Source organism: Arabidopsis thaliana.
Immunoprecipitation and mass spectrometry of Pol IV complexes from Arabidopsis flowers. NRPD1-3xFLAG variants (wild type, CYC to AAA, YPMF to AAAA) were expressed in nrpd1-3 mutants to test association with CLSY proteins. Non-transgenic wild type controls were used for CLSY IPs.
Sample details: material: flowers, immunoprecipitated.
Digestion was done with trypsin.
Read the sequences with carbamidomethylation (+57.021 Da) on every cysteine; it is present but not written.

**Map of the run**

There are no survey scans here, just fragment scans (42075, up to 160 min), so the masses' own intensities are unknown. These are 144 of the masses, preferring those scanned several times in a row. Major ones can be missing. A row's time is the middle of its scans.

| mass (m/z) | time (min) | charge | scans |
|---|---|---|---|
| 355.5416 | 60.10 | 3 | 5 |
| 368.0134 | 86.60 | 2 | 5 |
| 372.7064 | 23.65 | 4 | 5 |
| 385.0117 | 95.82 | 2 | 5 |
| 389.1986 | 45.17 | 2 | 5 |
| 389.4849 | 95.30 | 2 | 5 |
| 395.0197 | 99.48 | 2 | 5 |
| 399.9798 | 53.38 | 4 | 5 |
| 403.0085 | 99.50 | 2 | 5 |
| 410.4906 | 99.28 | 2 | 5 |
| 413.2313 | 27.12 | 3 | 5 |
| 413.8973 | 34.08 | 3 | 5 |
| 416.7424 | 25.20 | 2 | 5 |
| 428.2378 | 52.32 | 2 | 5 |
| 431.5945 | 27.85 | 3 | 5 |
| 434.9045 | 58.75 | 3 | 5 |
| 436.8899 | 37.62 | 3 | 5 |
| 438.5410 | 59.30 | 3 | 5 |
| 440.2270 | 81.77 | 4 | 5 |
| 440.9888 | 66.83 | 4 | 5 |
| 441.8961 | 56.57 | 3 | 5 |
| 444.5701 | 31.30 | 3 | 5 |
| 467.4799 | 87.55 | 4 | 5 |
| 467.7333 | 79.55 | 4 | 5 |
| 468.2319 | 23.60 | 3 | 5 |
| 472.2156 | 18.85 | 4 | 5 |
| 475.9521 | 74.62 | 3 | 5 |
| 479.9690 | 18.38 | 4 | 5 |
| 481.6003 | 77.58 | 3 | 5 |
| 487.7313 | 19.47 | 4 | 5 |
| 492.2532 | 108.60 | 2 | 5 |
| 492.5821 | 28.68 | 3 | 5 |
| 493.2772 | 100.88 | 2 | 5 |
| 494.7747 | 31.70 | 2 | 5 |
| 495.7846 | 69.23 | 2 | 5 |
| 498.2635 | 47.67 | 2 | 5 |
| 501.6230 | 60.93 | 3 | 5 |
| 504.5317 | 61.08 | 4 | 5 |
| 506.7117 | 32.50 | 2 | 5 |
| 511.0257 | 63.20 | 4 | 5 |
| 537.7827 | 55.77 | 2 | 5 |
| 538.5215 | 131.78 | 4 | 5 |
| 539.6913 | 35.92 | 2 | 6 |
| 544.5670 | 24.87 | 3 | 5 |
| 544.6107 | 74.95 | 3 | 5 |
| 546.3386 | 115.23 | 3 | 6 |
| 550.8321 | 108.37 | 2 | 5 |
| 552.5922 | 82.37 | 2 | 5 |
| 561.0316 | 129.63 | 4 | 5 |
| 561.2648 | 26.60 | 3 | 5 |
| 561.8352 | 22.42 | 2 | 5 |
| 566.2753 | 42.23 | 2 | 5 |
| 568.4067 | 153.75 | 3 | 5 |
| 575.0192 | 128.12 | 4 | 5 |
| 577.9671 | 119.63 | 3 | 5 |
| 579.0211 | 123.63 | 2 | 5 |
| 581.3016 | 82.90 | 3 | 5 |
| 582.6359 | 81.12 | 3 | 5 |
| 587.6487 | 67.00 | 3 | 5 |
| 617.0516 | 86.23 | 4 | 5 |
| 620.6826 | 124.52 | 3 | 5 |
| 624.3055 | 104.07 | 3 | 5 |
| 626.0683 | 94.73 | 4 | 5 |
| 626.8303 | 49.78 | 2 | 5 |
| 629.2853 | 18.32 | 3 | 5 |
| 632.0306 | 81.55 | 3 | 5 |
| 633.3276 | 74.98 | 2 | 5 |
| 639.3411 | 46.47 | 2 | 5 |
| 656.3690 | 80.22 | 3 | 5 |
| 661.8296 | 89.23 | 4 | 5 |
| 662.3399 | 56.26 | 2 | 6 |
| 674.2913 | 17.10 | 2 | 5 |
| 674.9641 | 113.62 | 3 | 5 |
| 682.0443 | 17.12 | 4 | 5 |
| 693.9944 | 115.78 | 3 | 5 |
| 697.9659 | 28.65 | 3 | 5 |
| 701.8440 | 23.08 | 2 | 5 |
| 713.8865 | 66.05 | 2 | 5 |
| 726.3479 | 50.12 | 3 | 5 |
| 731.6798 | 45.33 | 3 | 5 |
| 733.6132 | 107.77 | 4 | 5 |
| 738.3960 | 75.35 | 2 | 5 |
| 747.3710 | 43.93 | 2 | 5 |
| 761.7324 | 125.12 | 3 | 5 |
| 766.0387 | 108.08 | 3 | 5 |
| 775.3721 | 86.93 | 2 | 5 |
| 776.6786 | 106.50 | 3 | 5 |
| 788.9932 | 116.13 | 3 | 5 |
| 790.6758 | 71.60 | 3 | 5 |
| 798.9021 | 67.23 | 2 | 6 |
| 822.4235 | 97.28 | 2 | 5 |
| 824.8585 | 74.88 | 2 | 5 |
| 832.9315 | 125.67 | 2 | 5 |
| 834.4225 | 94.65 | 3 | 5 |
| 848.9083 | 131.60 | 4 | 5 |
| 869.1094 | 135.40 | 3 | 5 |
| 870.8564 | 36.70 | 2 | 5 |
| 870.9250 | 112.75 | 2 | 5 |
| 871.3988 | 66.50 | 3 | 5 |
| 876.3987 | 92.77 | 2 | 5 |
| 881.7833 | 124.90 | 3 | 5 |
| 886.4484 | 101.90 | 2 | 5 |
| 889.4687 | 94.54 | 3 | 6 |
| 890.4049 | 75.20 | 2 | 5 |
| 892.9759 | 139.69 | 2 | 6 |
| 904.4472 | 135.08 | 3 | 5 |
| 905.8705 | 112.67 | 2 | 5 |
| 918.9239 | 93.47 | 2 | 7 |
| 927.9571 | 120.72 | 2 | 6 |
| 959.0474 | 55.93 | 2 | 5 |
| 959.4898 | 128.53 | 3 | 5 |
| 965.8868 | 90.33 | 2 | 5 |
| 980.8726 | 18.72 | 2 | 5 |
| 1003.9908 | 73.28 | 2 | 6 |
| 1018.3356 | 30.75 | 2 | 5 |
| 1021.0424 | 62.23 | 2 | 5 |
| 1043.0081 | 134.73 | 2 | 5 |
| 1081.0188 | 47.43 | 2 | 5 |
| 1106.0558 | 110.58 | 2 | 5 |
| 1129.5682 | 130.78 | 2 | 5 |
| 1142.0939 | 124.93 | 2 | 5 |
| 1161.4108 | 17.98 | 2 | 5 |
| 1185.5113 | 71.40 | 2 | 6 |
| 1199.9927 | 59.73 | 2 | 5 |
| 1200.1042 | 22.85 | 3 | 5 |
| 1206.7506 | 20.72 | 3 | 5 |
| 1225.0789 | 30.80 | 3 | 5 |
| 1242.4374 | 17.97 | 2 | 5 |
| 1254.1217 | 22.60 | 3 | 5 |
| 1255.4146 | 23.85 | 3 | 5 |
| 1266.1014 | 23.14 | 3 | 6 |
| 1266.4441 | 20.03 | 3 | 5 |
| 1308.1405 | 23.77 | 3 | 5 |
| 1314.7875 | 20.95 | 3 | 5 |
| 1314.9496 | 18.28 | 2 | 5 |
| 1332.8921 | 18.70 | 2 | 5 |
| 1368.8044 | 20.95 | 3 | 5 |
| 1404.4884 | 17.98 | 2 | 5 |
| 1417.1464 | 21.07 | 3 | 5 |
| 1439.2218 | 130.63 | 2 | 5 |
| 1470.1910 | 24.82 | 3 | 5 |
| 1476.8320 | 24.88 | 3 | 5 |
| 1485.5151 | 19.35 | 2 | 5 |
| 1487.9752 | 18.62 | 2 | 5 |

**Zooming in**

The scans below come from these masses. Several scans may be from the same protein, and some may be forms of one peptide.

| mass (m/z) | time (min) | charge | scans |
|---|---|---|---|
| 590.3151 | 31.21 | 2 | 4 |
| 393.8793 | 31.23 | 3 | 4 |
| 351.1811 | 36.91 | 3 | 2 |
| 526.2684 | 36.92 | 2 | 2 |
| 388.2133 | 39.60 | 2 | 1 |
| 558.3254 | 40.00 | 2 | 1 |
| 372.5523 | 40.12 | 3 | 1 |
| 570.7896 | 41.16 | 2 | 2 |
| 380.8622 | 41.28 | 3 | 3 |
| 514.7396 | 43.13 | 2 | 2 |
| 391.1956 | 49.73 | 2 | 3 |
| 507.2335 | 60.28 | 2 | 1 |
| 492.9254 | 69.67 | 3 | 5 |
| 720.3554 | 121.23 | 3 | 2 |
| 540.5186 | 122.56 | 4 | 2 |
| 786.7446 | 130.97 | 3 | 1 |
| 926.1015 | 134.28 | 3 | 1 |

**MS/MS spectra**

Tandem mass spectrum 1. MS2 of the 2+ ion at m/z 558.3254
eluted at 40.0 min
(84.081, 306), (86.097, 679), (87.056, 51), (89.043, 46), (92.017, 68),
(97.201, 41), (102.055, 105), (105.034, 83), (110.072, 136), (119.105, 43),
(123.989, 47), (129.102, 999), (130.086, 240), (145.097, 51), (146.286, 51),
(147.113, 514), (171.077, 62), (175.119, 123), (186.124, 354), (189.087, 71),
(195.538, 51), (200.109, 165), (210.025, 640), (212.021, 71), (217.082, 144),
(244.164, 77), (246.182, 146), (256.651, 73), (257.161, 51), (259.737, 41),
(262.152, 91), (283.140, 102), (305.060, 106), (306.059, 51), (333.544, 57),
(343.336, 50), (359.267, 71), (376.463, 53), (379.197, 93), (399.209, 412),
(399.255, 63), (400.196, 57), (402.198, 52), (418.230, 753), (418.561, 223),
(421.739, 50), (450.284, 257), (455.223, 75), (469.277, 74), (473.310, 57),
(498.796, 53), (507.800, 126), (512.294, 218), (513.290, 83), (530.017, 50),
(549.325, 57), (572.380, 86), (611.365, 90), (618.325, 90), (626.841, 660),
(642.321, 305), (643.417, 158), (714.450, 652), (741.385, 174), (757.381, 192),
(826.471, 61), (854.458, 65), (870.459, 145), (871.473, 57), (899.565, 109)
Matches:
1) TDGKAAVNLVK - 0.99
Source protein: Dbj|BAA84809.1 (MJC20.20, Q9FHX6)
Fragment matches: 84.081: imm K-NH3, 86.097: imm L/I, 87.056: imm N, 129.102: y1-H2O, 130.086: y1-NH3, 147.113: y1, 189.087: a2, 217.082: b2, 246.182: y2, 257.161: internal GKA, 359.267: y3, 379.197: b8++, 402.198: b4, 450.284: y9++, 455.223: b5-H2O, 473.310: y4, 498.796: y10-H2O++, 507.800: y10++, 549.325: parent-H2O++, 572.380: y5, 643.417: y6, 714.450: y7, 757.381: b8, 870.459: b9, 899.565: y9

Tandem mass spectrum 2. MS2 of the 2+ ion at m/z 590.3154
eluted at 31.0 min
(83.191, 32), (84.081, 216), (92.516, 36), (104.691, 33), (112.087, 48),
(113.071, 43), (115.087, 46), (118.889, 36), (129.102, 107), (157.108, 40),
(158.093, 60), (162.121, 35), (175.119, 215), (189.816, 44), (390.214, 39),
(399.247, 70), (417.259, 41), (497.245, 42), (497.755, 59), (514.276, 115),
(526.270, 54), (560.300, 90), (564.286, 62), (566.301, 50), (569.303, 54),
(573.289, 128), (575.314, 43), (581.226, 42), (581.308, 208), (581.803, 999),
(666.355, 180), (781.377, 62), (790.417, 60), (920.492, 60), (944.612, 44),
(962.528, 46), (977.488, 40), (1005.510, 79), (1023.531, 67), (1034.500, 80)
Matches:
1) KGGRDYLSAGR - 0.99
Source protein: Dbj|BAA84809.1 (MJC20.20, Q9FHX6)
Fragment matches: 84.081: imm K-NH3, 112.087: imm R-NH3, 157.108: y1-H2O, 158.093: y1-NH3, 175.119: y1, 390.214: y4, 399.247: b4, 497.245: b5-NH3, 497.755: y9++, 514.276: b5, 526.270: y10++, 581.308: parent-H2O++, 581.803: parent-NH3++, 666.355: y6, 781.377: y7, 790.417: b7, 977.488: y9-NH3, 1005.510: b10, 1034.500: y10-NH3

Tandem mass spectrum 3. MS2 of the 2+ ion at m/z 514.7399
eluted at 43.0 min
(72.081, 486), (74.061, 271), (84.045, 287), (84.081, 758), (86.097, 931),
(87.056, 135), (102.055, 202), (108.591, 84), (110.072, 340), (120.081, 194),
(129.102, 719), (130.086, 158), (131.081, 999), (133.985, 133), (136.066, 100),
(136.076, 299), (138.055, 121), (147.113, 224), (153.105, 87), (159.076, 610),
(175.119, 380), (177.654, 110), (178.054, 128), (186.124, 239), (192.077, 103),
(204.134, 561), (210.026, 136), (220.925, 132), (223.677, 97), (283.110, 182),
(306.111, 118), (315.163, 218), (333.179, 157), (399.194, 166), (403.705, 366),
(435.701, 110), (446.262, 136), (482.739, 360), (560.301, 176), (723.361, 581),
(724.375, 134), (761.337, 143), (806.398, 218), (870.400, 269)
Matches:
1) SAM[Oxidation]YNLEGK - 0.99
Source protein: Dbj|BAA84809.1 (MJC20.20, Q9FHX6)
Fragment matches: 84.045: imm E-H2O, 84.081: imm K-NH3, 86.097: imm L/I, 87.056: imm N, 102.055: imm E, 129.102: y1-H2O, 130.086: y1-NH3, 131.081: a2, 136.076: imm Y, 147.113: y1, 159.076: b2, 186.124: y2-H2O, 204.134: y2, 306.111: b3, 315.163: y3-H2O, 333.179: y3, 403.705: y7-CH4SO++, 435.701: y7++, 446.262: y4, 482.739: parent-CH4SO++, 560.301: y5, 723.361: y6, 806.398: y7-CH4SO, 870.400: y7

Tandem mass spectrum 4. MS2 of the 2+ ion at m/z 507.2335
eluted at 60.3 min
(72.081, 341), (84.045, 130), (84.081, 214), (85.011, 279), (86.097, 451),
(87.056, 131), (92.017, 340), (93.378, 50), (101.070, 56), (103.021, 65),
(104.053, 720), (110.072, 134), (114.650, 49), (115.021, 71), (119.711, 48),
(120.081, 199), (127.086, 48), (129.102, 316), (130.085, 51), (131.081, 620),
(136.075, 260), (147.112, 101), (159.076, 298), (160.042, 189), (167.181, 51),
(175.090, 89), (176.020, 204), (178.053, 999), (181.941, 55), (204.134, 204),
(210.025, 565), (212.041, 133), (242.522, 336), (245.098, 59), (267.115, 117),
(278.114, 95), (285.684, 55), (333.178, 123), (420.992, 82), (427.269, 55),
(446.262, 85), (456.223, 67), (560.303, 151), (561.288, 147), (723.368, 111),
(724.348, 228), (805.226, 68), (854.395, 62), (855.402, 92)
Against scan 3, this peptide measures about 15.01 Da lighter. The peaks in common include scan 3's b2, y1, y2, y3 and y4. Moved by the same mass: scan 3's y7 to 855.402.
Matches:
1) SAMYN[Deamidated]LEGK - 0.95
Source protein: Dbj|BAA84809.1 (MJC20.20, Q9FHX6)
Fragment matches: 84.045: imm E-H2O, 84.081: imm K-NH3, 86.097: imm L/I, 104.053: imm M, 129.102: y1-H2O, 130.085: y1-NH3, 131.081: a2, 136.075: imm Y, 147.112: y1, 159.076: b2, 204.134: y2, 333.178: y3, 446.262: y4, 561.288: y5, 724.348: y6, 855.402: y7

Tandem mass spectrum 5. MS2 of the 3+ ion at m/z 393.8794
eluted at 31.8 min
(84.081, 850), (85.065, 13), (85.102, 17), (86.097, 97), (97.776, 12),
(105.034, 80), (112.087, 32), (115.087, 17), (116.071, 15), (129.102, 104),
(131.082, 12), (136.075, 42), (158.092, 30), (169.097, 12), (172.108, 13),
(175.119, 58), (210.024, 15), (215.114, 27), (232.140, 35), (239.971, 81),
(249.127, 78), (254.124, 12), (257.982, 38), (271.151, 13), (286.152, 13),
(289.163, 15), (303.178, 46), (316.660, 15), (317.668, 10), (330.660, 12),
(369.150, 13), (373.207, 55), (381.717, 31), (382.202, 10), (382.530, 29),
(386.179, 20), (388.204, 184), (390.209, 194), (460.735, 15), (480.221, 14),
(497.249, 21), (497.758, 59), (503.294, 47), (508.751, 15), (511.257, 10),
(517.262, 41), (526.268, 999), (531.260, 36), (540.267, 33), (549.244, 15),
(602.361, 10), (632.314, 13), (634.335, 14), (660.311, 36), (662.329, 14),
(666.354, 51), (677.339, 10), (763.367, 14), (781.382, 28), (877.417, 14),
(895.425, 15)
Same neutral mass as scan 2, in a different charge state. Recurring here: that scan's y1, y4, y6, y7, y9++ and y10++.
Matches:
1) KGGRDYLSAGR - 0.99
Source protein: Dbj|BAA84809.1 (MJC20.20, Q9FHX6)
Fragment matches: 84.081: imm K-NH3, 86.097: imm L/I, 112.087: imm R-NH3, 136.075: imm Y, 158.092: y1-NH3, 169.097: b2-NH3, 175.119: y1, 215.114: y2-NH3, 232.140: y2, 249.127: b5-NH3++, 271.151: internal GGR, 286.152: y3-NH3, 303.178: y3, 330.660: b6-NH3++, 386.179: internal GGRD, 388.204: parent-NH3+++, 390.209: y4, 460.735: y8-NH3++, 497.249: b5-NH3, 497.758: y9++, 503.294: y5, 517.262: y10-H2O++, 526.268: y10++, 660.311: b6-NH3, 666.354: y6, 677.339: b6, 763.367: y7-H2O, 781.382: y7

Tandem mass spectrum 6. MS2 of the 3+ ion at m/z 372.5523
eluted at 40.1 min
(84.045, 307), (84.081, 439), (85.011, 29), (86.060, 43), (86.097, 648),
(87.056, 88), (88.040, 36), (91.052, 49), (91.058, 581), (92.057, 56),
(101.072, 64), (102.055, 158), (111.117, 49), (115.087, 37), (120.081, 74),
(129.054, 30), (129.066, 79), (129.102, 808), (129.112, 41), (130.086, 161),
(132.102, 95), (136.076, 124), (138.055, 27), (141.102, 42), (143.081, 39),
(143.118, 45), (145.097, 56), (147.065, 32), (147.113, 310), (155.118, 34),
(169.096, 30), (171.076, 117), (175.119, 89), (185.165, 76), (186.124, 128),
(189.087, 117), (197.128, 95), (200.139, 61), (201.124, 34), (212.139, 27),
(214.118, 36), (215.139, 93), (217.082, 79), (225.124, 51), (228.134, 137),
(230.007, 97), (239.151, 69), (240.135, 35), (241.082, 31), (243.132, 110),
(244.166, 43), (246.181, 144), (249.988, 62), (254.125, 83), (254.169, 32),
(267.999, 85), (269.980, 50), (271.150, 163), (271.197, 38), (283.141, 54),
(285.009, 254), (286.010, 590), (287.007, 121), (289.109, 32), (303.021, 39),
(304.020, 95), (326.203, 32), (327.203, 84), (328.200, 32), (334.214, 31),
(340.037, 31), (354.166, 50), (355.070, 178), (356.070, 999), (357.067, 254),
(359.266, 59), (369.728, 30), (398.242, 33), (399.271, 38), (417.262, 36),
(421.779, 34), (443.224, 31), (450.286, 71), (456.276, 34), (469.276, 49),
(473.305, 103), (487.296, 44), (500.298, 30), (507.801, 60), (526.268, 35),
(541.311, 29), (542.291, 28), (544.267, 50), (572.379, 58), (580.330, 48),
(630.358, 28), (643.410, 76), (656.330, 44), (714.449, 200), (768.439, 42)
Same neutral mass as scan 1, in a different charge state and at about the same time. Shared peaks include that scan's y2, y3, y4, y5, y6, y7, y9++ and y10++.
Matches:
1) TDGKAAVNLVK - 0.99
Source protein: Dbj|BAA84809.1 (MJC20.20, Q9FHX6)
Fragment matches: 84.081: imm K-NH3, 86.097: imm L/I, 87.056: imm N, 88.040: imm D, 129.102: y1-H2O, 130.086: y1-NH3, 147.113: y1, 189.087: a2, 217.082: b2, 246.181: y2, 327.203: internal VNL, 328.200: internal GKAA, 359.266: y3, 398.242: internal AVNL, 421.779: y8++, 450.286: y9++, 456.276: y4-NH3, 473.305: y4, 507.801: y10++, 526.268: b6-H2O, 544.267: b6, 572.379: y5, 643.410: y6, 714.449: y7

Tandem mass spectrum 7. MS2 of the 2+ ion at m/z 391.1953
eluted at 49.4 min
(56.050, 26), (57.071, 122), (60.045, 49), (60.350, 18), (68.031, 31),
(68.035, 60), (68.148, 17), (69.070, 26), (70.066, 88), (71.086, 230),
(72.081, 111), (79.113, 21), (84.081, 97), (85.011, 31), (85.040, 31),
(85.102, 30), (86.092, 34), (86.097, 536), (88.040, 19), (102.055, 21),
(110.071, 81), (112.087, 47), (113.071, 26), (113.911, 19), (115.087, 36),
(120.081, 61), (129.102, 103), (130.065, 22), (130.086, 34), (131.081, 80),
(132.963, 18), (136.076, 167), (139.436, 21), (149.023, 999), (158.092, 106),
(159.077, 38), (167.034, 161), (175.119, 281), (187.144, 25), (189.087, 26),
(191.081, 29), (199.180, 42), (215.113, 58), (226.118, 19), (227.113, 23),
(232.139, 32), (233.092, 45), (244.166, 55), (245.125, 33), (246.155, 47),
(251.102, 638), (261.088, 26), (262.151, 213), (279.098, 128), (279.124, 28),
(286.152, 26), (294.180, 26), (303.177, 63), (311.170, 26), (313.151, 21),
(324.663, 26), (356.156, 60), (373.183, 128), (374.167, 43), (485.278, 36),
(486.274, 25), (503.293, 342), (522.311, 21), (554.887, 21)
Against scan 5, this peptide measures about 398.24 Da lighter. Shared peaks include that scan's y1, y2, y3 and y5. Moved by the same mass: that scan's b6 to 279.098 (b2 here).
Matches:
1) DYLSAGR - 0.85
Source protein: Dbj|BAA84809.1 (MJC20.20, Q9FHX6)
Fragment matches: 60.045: imm S, 86.097: imm L/I, 88.040: a1, 112.087: imm R-NH3, 131.081: internal SA-CO, 136.076: imm Y, 158.092: y1-NH3, 159.077: internal SA, 175.119: y1, 215.113: y2-NH3, 232.139: y2, 251.102: a2, 261.088: b2-H2O, 279.098: b2, 286.152: y3-NH3, 303.177: y3, 373.183: y4-NH3, 374.167: b3-H2O, 485.278: y5-H2O, 503.293: y5

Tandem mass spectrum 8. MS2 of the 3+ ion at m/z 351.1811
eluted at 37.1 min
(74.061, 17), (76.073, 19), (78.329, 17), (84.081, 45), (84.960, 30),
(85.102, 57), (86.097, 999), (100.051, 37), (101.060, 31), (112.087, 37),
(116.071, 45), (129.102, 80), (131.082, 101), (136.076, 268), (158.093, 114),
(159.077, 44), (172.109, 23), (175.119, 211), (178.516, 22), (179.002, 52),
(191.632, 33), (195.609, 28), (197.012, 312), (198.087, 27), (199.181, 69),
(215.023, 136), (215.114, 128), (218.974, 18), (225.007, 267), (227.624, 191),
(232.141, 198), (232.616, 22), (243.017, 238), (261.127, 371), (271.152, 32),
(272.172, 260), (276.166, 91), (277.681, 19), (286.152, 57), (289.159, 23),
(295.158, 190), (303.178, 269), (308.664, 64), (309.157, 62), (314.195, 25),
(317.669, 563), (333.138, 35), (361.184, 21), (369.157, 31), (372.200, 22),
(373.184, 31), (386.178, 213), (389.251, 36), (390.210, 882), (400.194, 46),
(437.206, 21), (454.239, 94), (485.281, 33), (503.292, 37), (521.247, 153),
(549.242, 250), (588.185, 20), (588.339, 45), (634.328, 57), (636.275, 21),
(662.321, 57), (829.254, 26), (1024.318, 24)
Against scan 2, this peptide measures about 128.09 Da lighter. Shared peaks include scan 2's y1 and y4. Shifted by that mass: scan 2's b4 to 271.152 (b3 here), b5 to 386.178 (b4 here), b7 to 662.321 (b6 here).
Matches:
1) GGRDYLSAGR - 0.99
Source protein: Dbj|BAA84809.1 (MJC20.20, Q9FHX6)
Fragment matches: 86.097: imm L/I, 112.087: imm R-NH3, 131.082: internal SA-CO, 136.076: imm Y, 158.093: y1-NH3, 159.077: internal SA, 175.119: y1, 195.609: y4++, 215.114: y2-NH3, 232.141: y2, 271.152: b3, 286.152: y3-NH3, 303.178: y3, 372.200: y4-H2O, 373.184: y4-NH3, 386.178: b4, 390.210: y4, 485.281: y5-H2O, 503.292: y5, 521.247: a5, 549.242: b5, 634.328: a6, 662.321: b6

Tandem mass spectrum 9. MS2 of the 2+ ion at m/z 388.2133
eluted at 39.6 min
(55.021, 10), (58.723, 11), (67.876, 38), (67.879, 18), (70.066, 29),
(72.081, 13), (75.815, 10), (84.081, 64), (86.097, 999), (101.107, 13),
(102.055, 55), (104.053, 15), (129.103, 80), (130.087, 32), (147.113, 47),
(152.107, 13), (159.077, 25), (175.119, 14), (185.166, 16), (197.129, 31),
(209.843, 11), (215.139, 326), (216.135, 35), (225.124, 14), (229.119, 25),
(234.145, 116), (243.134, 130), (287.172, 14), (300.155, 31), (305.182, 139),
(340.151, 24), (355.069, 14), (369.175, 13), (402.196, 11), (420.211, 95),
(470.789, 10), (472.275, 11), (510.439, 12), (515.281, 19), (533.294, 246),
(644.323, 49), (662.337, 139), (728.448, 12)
Matches:
1) LELDASK - 0.99
Source protein: Dbj|BAA84809.1 (MJC20.20, Q9FHX6)
Fragment matches: 84.081: imm K-NH3, 86.097: imm L/I, 101.107: imm K, 102.055: imm E, 129.103: y1-H2O, 130.087: y1-NH3, 147.113: y1, 159.077: internal AS, 215.139: a2, 216.135: y2-H2O, 225.124: b2-H2O, 229.119: internal LD, 234.145: y2, 243.134: b2, 287.172: y3-H2O, 300.155: internal LDA, 305.182: y3, 402.196: y4-H2O, 420.211: y4, 515.281: y5-H2O, 533.294: y5, 644.323: y6-H2O, 662.337: y6

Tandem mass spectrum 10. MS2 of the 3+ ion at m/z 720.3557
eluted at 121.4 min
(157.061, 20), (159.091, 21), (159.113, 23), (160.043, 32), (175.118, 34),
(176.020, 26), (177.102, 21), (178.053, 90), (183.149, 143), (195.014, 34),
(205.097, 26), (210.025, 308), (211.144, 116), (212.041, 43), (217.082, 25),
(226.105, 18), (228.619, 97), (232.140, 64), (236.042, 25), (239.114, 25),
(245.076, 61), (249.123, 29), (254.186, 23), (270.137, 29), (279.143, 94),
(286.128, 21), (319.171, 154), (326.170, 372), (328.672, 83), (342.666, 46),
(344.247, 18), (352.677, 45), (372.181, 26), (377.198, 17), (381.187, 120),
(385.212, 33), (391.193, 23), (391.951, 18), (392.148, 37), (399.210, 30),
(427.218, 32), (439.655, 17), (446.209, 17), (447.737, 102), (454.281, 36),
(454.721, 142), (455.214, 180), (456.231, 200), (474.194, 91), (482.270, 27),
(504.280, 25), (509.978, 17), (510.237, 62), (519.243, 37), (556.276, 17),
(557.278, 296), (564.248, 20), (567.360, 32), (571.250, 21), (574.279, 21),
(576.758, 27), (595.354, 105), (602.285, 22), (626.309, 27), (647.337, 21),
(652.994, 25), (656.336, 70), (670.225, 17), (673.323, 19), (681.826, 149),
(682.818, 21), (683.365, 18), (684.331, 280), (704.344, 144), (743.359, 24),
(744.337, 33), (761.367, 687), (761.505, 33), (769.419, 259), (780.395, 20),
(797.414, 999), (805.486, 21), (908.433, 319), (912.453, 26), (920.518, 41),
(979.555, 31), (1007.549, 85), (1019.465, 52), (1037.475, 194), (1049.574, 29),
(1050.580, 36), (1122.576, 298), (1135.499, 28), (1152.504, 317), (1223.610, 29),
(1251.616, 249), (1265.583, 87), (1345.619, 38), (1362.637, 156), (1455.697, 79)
Matches:
1) SDDRPIIPLDEFGFTHSGR - 0.99
Source protein: Dbj|BAA84809.1 (MJC20.20, Q9FHX6)
Fragment matches: 175.118: y1, 177.102: internal FG-CO, 183.149: internal PI-CO, 205.097: internal FG, 211.144: internal PI, 217.082: internal DE-CO, 228.619: y4++, 232.140: y2, 239.114: internal TH, 245.076: internal DE, 249.123: internal FT, 270.137: y5-H2O++, 279.143: y5++, 286.128: b5++, 319.171: y3, 326.170: internal PLD, 342.666: b6++, 352.677: y6++, 372.181: y7-H2O++, 381.187: y7++, 399.210: b7++, 446.209: y8-NH3++, 447.737: b8++, 454.721: y8++, 455.214: internal PLDE, 456.231: y4, 474.194: b4, 482.270: internal DRPI, 504.280: b9++, 510.237: y9-H2O++, 519.243: y9++, 557.278: y5, 571.250: b5, 576.758: y10++, 602.285: internal PLDEF, 626.309: b11++, 656.336: a6, 681.826: y12++, 684.331: b6, 704.344: y6, 743.359: y7-H2O, 744.337: y7-NH3, 761.367: y7, 769.419: a7, 780.395: b7-NH3, 797.414: b7, 908.433: y8, 979.555: a9, 1007.549: b9, 1019.465: y9-H2O, 1037.475: y9, 1122.576: b10, 1152.504: y10, 1251.616: b11, 1265.583: y11, 1345.619: y12-NH3, 1362.637: y12, 1455.697: b13

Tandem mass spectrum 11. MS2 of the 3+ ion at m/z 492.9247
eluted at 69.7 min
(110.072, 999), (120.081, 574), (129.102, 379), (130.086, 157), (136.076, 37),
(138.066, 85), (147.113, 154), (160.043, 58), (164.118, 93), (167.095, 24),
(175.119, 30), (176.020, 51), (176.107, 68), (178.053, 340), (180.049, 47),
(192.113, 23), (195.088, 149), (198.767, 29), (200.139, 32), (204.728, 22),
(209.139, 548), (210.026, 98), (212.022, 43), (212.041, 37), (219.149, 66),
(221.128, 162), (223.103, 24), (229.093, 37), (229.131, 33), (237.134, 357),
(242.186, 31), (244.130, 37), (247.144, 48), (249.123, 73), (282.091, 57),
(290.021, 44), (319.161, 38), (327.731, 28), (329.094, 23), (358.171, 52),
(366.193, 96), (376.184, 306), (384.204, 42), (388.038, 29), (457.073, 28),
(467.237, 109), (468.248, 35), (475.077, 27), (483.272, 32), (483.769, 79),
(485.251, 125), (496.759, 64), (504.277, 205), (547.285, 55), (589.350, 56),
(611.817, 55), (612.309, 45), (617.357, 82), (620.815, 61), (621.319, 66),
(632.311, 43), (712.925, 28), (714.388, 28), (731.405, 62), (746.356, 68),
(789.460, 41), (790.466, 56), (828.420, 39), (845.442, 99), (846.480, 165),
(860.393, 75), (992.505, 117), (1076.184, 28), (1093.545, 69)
Matches:
1) HVFTFNNLKGGDK - 0.99
Source protein: Dbj|BAA84809.1 (MJC20.20, Q9FHX6)
Fragment matches: 110.072: imm H, 120.081: imm F, 129.102: y1-H2O, 130.086: y1-NH3, 147.113: y1, 209.139: a2, 219.149: internal VF-CO, 221.128: internal FT-CO, 229.093: internal NN, 237.134: b2, 242.186: internal LK, 244.130: y2-H2O, 247.144: internal VF, 249.123: internal FT, 319.161: y3, 358.171: y4-H2O, 366.193: b3-H2O, 376.184: y4, 384.204: b3, 467.237: b4-H2O, 485.251: b4, 496.759: y9++, 504.277: y5, 547.285: y10++, 611.817: y11-H2O++, 612.309: y11-NH3++, 617.357: y6, 620.815: y11++, 621.319: y11++ M+1, 632.311: b5, 714.388: y7-NH3, 731.405: y7, 746.356: b6, 828.420: y8-NH3, 845.442: y8, 860.393: b7, 992.505: y9, 1093.545: y10

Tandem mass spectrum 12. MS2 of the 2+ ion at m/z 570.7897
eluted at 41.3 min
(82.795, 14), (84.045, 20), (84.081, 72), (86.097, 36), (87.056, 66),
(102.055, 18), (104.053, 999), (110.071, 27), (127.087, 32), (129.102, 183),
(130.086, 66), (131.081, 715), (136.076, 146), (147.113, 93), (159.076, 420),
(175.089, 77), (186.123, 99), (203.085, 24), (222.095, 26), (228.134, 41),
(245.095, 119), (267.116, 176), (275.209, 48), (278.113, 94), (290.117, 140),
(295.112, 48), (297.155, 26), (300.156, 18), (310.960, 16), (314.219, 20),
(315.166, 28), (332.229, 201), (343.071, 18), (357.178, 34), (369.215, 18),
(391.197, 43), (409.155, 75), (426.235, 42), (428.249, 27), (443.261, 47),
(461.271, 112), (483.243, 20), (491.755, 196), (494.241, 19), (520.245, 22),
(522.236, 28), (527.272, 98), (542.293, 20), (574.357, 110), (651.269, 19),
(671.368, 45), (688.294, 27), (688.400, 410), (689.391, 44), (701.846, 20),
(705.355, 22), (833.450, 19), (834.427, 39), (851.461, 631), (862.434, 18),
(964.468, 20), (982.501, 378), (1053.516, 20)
Compared with scan 3, the neutral mass is about 112.10 Da heavier. Recurring here: that scan's b2 and y1. Shifted by that mass, divided by the ion's charge: scan 3's y7 to 982.501 (y8 here), y7++ to 491.755 (y8++ here).
Matches:
1) SAMYNLEGKK - 0.99
Source protein: Dbj|BAA84809.1 (MJC20.20, Q9FHX6)
Fragment matches: 84.045: imm E-H2O, 84.081: imm K-NH3, 86.097: imm L/I, 87.056: imm N, 102.055: imm E, 104.053: imm M, 129.102: y1-H2O, 130.086: y1-NH3, 131.081: a2, 136.076: imm Y, 147.113: y1, 159.076: b2, 175.089: internal AM-CO, 186.123: internal GK, 203.085: internal AM, 228.134: internal NL, 267.116: internal MY-CO, 275.209: y2, 278.113: internal YN, 290.117: b3, 295.112: internal MY, 297.155: internal EGK-H2O, 300.156: internal LEG, 314.219: y3-H2O, 315.166: internal EGK, 332.229: y3, 357.178: internal NLE, 391.197: internal YNL, 409.155: internal MYN, 426.235: y7++, 428.249: internal LEGK, 443.261: y4-H2O, 461.271: y4, 483.243: y8-NH3++, 491.755: y8++, 522.236: internal MYNL, 527.272: y9++, 574.357: y5, 671.368: y6-NH3, 688.400: y6, 833.450: y7-H2O, 834.427: y7-NH3, 851.461: y7, 982.501: y8

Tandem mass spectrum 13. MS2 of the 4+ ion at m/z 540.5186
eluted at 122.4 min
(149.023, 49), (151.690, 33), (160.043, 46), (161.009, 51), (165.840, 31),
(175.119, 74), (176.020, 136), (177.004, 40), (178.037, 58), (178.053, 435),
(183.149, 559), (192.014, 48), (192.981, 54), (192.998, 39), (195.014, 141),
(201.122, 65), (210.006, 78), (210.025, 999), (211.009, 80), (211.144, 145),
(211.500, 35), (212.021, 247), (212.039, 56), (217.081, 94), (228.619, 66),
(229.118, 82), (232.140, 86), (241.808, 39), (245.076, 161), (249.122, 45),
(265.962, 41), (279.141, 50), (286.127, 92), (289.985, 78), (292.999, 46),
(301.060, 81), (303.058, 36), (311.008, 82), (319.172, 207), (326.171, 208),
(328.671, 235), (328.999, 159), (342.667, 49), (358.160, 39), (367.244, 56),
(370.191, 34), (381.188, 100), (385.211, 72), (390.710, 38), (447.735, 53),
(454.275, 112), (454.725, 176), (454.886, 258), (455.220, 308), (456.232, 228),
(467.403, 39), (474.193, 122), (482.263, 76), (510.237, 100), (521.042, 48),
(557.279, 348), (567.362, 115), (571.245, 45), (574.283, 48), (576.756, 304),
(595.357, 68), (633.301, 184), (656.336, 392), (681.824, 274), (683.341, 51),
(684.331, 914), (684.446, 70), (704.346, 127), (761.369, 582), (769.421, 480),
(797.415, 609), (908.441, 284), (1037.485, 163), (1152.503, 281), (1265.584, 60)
The same neutral mass as scan 10, in a different charge state. Recurring here: scan 10's y7++, y8, y8++, y9, y10, y10++, y11 and y12++.
Matches:
1) SDDRPIIPLDEFGFTHSGR - 0.99
Source protein: Dbj|BAA84809.1 (MJC20.20, Q9FHX6)
Fragment matches: 175.119: y1, 183.149: internal PI-CO, 201.122: internal LD-CO, 211.144: internal PI, 217.081: internal DE-CO, 228.619: y4++, 229.118: internal LD, 232.140: y2, 245.076: internal DE, 249.122: internal FT, 279.141: y5++, 286.127: b5++, 319.172: y3, 326.171: internal PLD, 342.667: b6++, 358.160: internal LDE, 367.244: internal RPI, 381.188: y7++, 447.735: b8++, 454.725: y8++, 454.886: y12+++, 455.220: y12+++ M+1, 456.232: y4, 474.193: b4, 510.237: y9-H2O++, 557.279: y5, 571.245: b5, 576.756: y10++, 633.301: y11++, 656.336: a6, 681.824: y12++, 684.331: b6, 704.346: y6, 761.369: y7, 769.421: a7, 797.415: b7, 908.441: y8, 1037.485: y9, 1152.503: y10, 1265.584: y11

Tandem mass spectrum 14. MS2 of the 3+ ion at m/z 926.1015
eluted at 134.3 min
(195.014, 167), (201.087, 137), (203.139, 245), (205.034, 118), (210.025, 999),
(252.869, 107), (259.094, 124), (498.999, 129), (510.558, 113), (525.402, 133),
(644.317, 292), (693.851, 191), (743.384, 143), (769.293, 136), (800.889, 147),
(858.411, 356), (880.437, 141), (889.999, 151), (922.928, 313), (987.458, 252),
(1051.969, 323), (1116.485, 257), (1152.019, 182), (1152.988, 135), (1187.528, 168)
Matches:
1) FRPEVHNPYFVVDDEEEEAAAEAL - 0.90
Source protein: Dbj|BAA84809.1 (MJC20.20, Q9FHX6)
Fragment matches: 201.087: internal EA, 203.139: y2, 259.094: internal EE, 644.317: b10++, 693.851: b11++, 743.384: b12++, 800.889: b13++, 858.411: b14++, 880.437: b7, 922.928: b15++, 987.458: b16++, 1051.969: b17++, 1116.485: b18++, 1152.019: b19++, 1187.528: b20++

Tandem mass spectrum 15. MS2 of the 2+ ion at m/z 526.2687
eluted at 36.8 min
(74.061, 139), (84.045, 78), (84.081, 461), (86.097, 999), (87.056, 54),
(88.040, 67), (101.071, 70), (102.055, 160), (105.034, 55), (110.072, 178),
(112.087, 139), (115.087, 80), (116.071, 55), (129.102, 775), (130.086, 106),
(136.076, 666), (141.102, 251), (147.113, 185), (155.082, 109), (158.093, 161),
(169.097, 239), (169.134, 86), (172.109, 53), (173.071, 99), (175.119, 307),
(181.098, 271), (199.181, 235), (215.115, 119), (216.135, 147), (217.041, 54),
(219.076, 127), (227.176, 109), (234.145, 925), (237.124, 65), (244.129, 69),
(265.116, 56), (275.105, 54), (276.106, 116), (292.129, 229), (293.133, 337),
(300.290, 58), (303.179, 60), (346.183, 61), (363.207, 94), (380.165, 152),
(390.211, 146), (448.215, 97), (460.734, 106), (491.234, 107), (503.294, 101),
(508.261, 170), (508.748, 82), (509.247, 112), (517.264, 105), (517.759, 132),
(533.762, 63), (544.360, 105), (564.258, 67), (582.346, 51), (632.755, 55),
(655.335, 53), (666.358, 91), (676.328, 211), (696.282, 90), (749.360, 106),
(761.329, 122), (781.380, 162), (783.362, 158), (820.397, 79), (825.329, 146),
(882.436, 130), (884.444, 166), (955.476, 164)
The same neutral mass as scan 8, in a different charge state and at about the same time. Recurring here: scan 8's y1, y3, y4 and y5.
Matches:
1) GGRDYLSAGR - 0.99
Source protein: Dbj|BAA84809.1 (MJC20.20, Q9FHX6)
Fragment matches: 86.097: imm L/I, 87.056: a2, 88.040: imm D, 112.087: imm R-NH3, 136.076: imm Y, 158.093: y1-NH3, 175.119: y1, 215.115: y2-NH3, 303.179: y3, 390.211: y4, 460.734: y8-NH3++, 503.294: y5, 517.264: parent-H2O++, 517.759: parent-NH3++, 666.358: y6, 749.360: b7, 781.380: y7, 820.397: b8

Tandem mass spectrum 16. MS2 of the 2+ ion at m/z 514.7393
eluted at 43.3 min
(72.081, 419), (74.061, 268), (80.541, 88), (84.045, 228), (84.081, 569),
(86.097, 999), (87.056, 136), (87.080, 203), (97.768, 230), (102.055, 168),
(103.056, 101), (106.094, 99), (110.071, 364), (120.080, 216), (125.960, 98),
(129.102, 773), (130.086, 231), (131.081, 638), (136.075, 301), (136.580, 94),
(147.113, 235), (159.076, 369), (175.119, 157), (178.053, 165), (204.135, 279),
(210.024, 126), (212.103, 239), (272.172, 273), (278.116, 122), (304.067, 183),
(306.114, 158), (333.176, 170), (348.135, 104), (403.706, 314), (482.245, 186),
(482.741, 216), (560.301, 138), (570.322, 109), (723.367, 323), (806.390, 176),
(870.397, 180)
The same precursor as scan 3 and at about the same time. Shared peaks include scan 3's b2, b3, y1, y2, y3, y5, y6 and y7.
Matches:
1) SAM[Oxidation]YNLEGK - 0.99
Source protein: Dbj|BAA84809.1 (MJC20.20, Q9FHX6)
Fragment matches: 84.045: imm E-H2O, 84.081: imm K-NH3, 86.097: imm L/I, 87.056: imm N, 102.055: imm E, 129.102: y1-H2O, 130.086: y1-NH3, 131.081: a2, 136.075: imm Y, 147.113: y1, 159.076: b2, 204.135: y2, 278.116: a3, 306.114: b3, 333.176: y3, 482.741: parent-CH4SO++, 560.301: y5, 723.367: y6, 870.397: y7

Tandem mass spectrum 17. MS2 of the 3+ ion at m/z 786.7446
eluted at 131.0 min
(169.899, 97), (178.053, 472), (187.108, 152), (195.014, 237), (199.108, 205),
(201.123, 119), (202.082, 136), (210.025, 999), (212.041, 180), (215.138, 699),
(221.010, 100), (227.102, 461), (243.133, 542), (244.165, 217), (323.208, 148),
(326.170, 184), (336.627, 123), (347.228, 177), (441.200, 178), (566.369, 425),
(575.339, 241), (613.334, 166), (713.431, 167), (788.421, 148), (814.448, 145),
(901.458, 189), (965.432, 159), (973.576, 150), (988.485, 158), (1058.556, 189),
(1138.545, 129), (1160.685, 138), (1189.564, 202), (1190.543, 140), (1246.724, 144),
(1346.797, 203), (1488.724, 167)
Matches:
1) LELDASKIWLSNSNPDLDLSK - 0.90
Source protein: Dbj|BAA84809.1 (MJC20.20, Q9FHX6)
Fragment matches: 215.138: a2, 243.133: b2, 326.170: internal PDL, 347.228: y3, 441.200: internal PDLD, 575.339: y5, 901.458: y8, 988.485: y9, 1058.556: y19++, 1189.564: y11, 1488.724: y13

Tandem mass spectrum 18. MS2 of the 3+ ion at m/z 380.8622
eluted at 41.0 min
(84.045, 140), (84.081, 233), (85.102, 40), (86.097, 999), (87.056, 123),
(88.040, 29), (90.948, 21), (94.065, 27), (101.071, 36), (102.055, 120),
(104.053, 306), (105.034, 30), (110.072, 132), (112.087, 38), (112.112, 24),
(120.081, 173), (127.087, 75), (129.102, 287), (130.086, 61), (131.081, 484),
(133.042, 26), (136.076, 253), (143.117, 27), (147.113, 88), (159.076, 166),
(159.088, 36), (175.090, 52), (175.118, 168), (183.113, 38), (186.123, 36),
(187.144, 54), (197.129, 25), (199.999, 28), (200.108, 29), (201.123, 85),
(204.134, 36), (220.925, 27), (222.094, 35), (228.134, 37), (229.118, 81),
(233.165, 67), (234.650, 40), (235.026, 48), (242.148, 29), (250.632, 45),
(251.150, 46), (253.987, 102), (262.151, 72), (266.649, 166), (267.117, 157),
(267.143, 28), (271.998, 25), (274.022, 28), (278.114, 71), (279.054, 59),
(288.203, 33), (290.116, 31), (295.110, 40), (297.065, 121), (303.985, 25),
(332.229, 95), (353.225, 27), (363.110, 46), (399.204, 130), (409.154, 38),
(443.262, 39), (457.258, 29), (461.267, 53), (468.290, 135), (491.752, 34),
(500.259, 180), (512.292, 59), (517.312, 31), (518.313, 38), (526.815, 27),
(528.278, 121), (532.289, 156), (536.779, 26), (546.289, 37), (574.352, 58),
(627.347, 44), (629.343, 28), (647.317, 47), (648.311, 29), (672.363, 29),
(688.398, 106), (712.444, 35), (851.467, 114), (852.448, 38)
The same neutral mass as scan 12, at another charge and at about the same time. Recurring here: scan 12's b3, y1, y3, y4, y5, y6, y7 and y8++.
Matches:
1) SAMYNLEGKK - 0.98
Source protein: Dbj|BAA84809.1 (MJC20.20, Q9FHX6)
Fragment matches: 84.045: imm E-H2O, 84.081: imm K-NH3, 86.097: imm L/I, 87.056: imm N, 102.055: imm E, 104.053: imm M, 129.102: y1-H2O, 130.086: y1-NH3, 131.081: a2, 136.076: imm Y, 147.113: y1, 159.076: b2, 290.116: b3, 332.229: y3, 409.154: internal MYN, 443.262: y4-H2O, 461.267: y4, 491.752: y8++, 574.352: y5, 688.398: y6, 851.467: y7

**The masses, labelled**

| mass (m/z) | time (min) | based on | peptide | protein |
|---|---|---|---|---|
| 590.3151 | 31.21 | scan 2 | KGGRDYLSAGR | MJC20.20 |
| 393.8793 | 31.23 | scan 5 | KGGRDYLSAGR | MJC20.20 |
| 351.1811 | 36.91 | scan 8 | GGRDYLSAGR | MJC20.20 |
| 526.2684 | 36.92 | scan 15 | GGRDYLSAGR | MJC20.20 |
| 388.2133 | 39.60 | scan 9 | LELDASK | MJC20.20 |
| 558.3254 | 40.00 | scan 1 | TDGKAAVNLVK | MJC20.20 |
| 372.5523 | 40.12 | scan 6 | TDGKAAVNLVK | MJC20.20 |
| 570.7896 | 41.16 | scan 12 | SAMYNLEGKK | MJC20.20 |
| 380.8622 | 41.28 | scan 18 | SAMYNLEGKK | MJC20.20 |
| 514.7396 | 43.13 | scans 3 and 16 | SAM[Oxidation]YNLEGK | MJC20.20 |
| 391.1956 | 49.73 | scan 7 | DYLSAGR | MJC20.20 |
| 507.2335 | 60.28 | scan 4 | SAMYN[Deamidated]LEGK | MJC20.20 |
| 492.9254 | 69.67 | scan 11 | HVFTFNNLKGGDK | MJC20.20 |
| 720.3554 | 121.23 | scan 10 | SDDRPIIPLDEFGFTHSGR | MJC20.20 |
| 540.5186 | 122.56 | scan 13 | SDDRPIIPLDEFGFTHSGR | MJC20.20 |
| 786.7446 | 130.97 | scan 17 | LELDASKIWLSNSNPDLDLSK | MJC20.20 |
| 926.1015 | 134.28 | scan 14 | FRPEVHNPYFVVDDEEEEAAAEAL | MJC20.20 |

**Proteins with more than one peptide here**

- Scans 1, 2, 3, 4, 5, 6, 7, 8, 9, 10, 11, 12, 13, 14, 15, 16, 17 and 18: 11 peptides of Dbj|BAA84809.1 (MJC20.20, Q9FHX6). These scans cover residues 32-71, 105-117, 151-170, 342-352 and 408-431 of its 439 residues.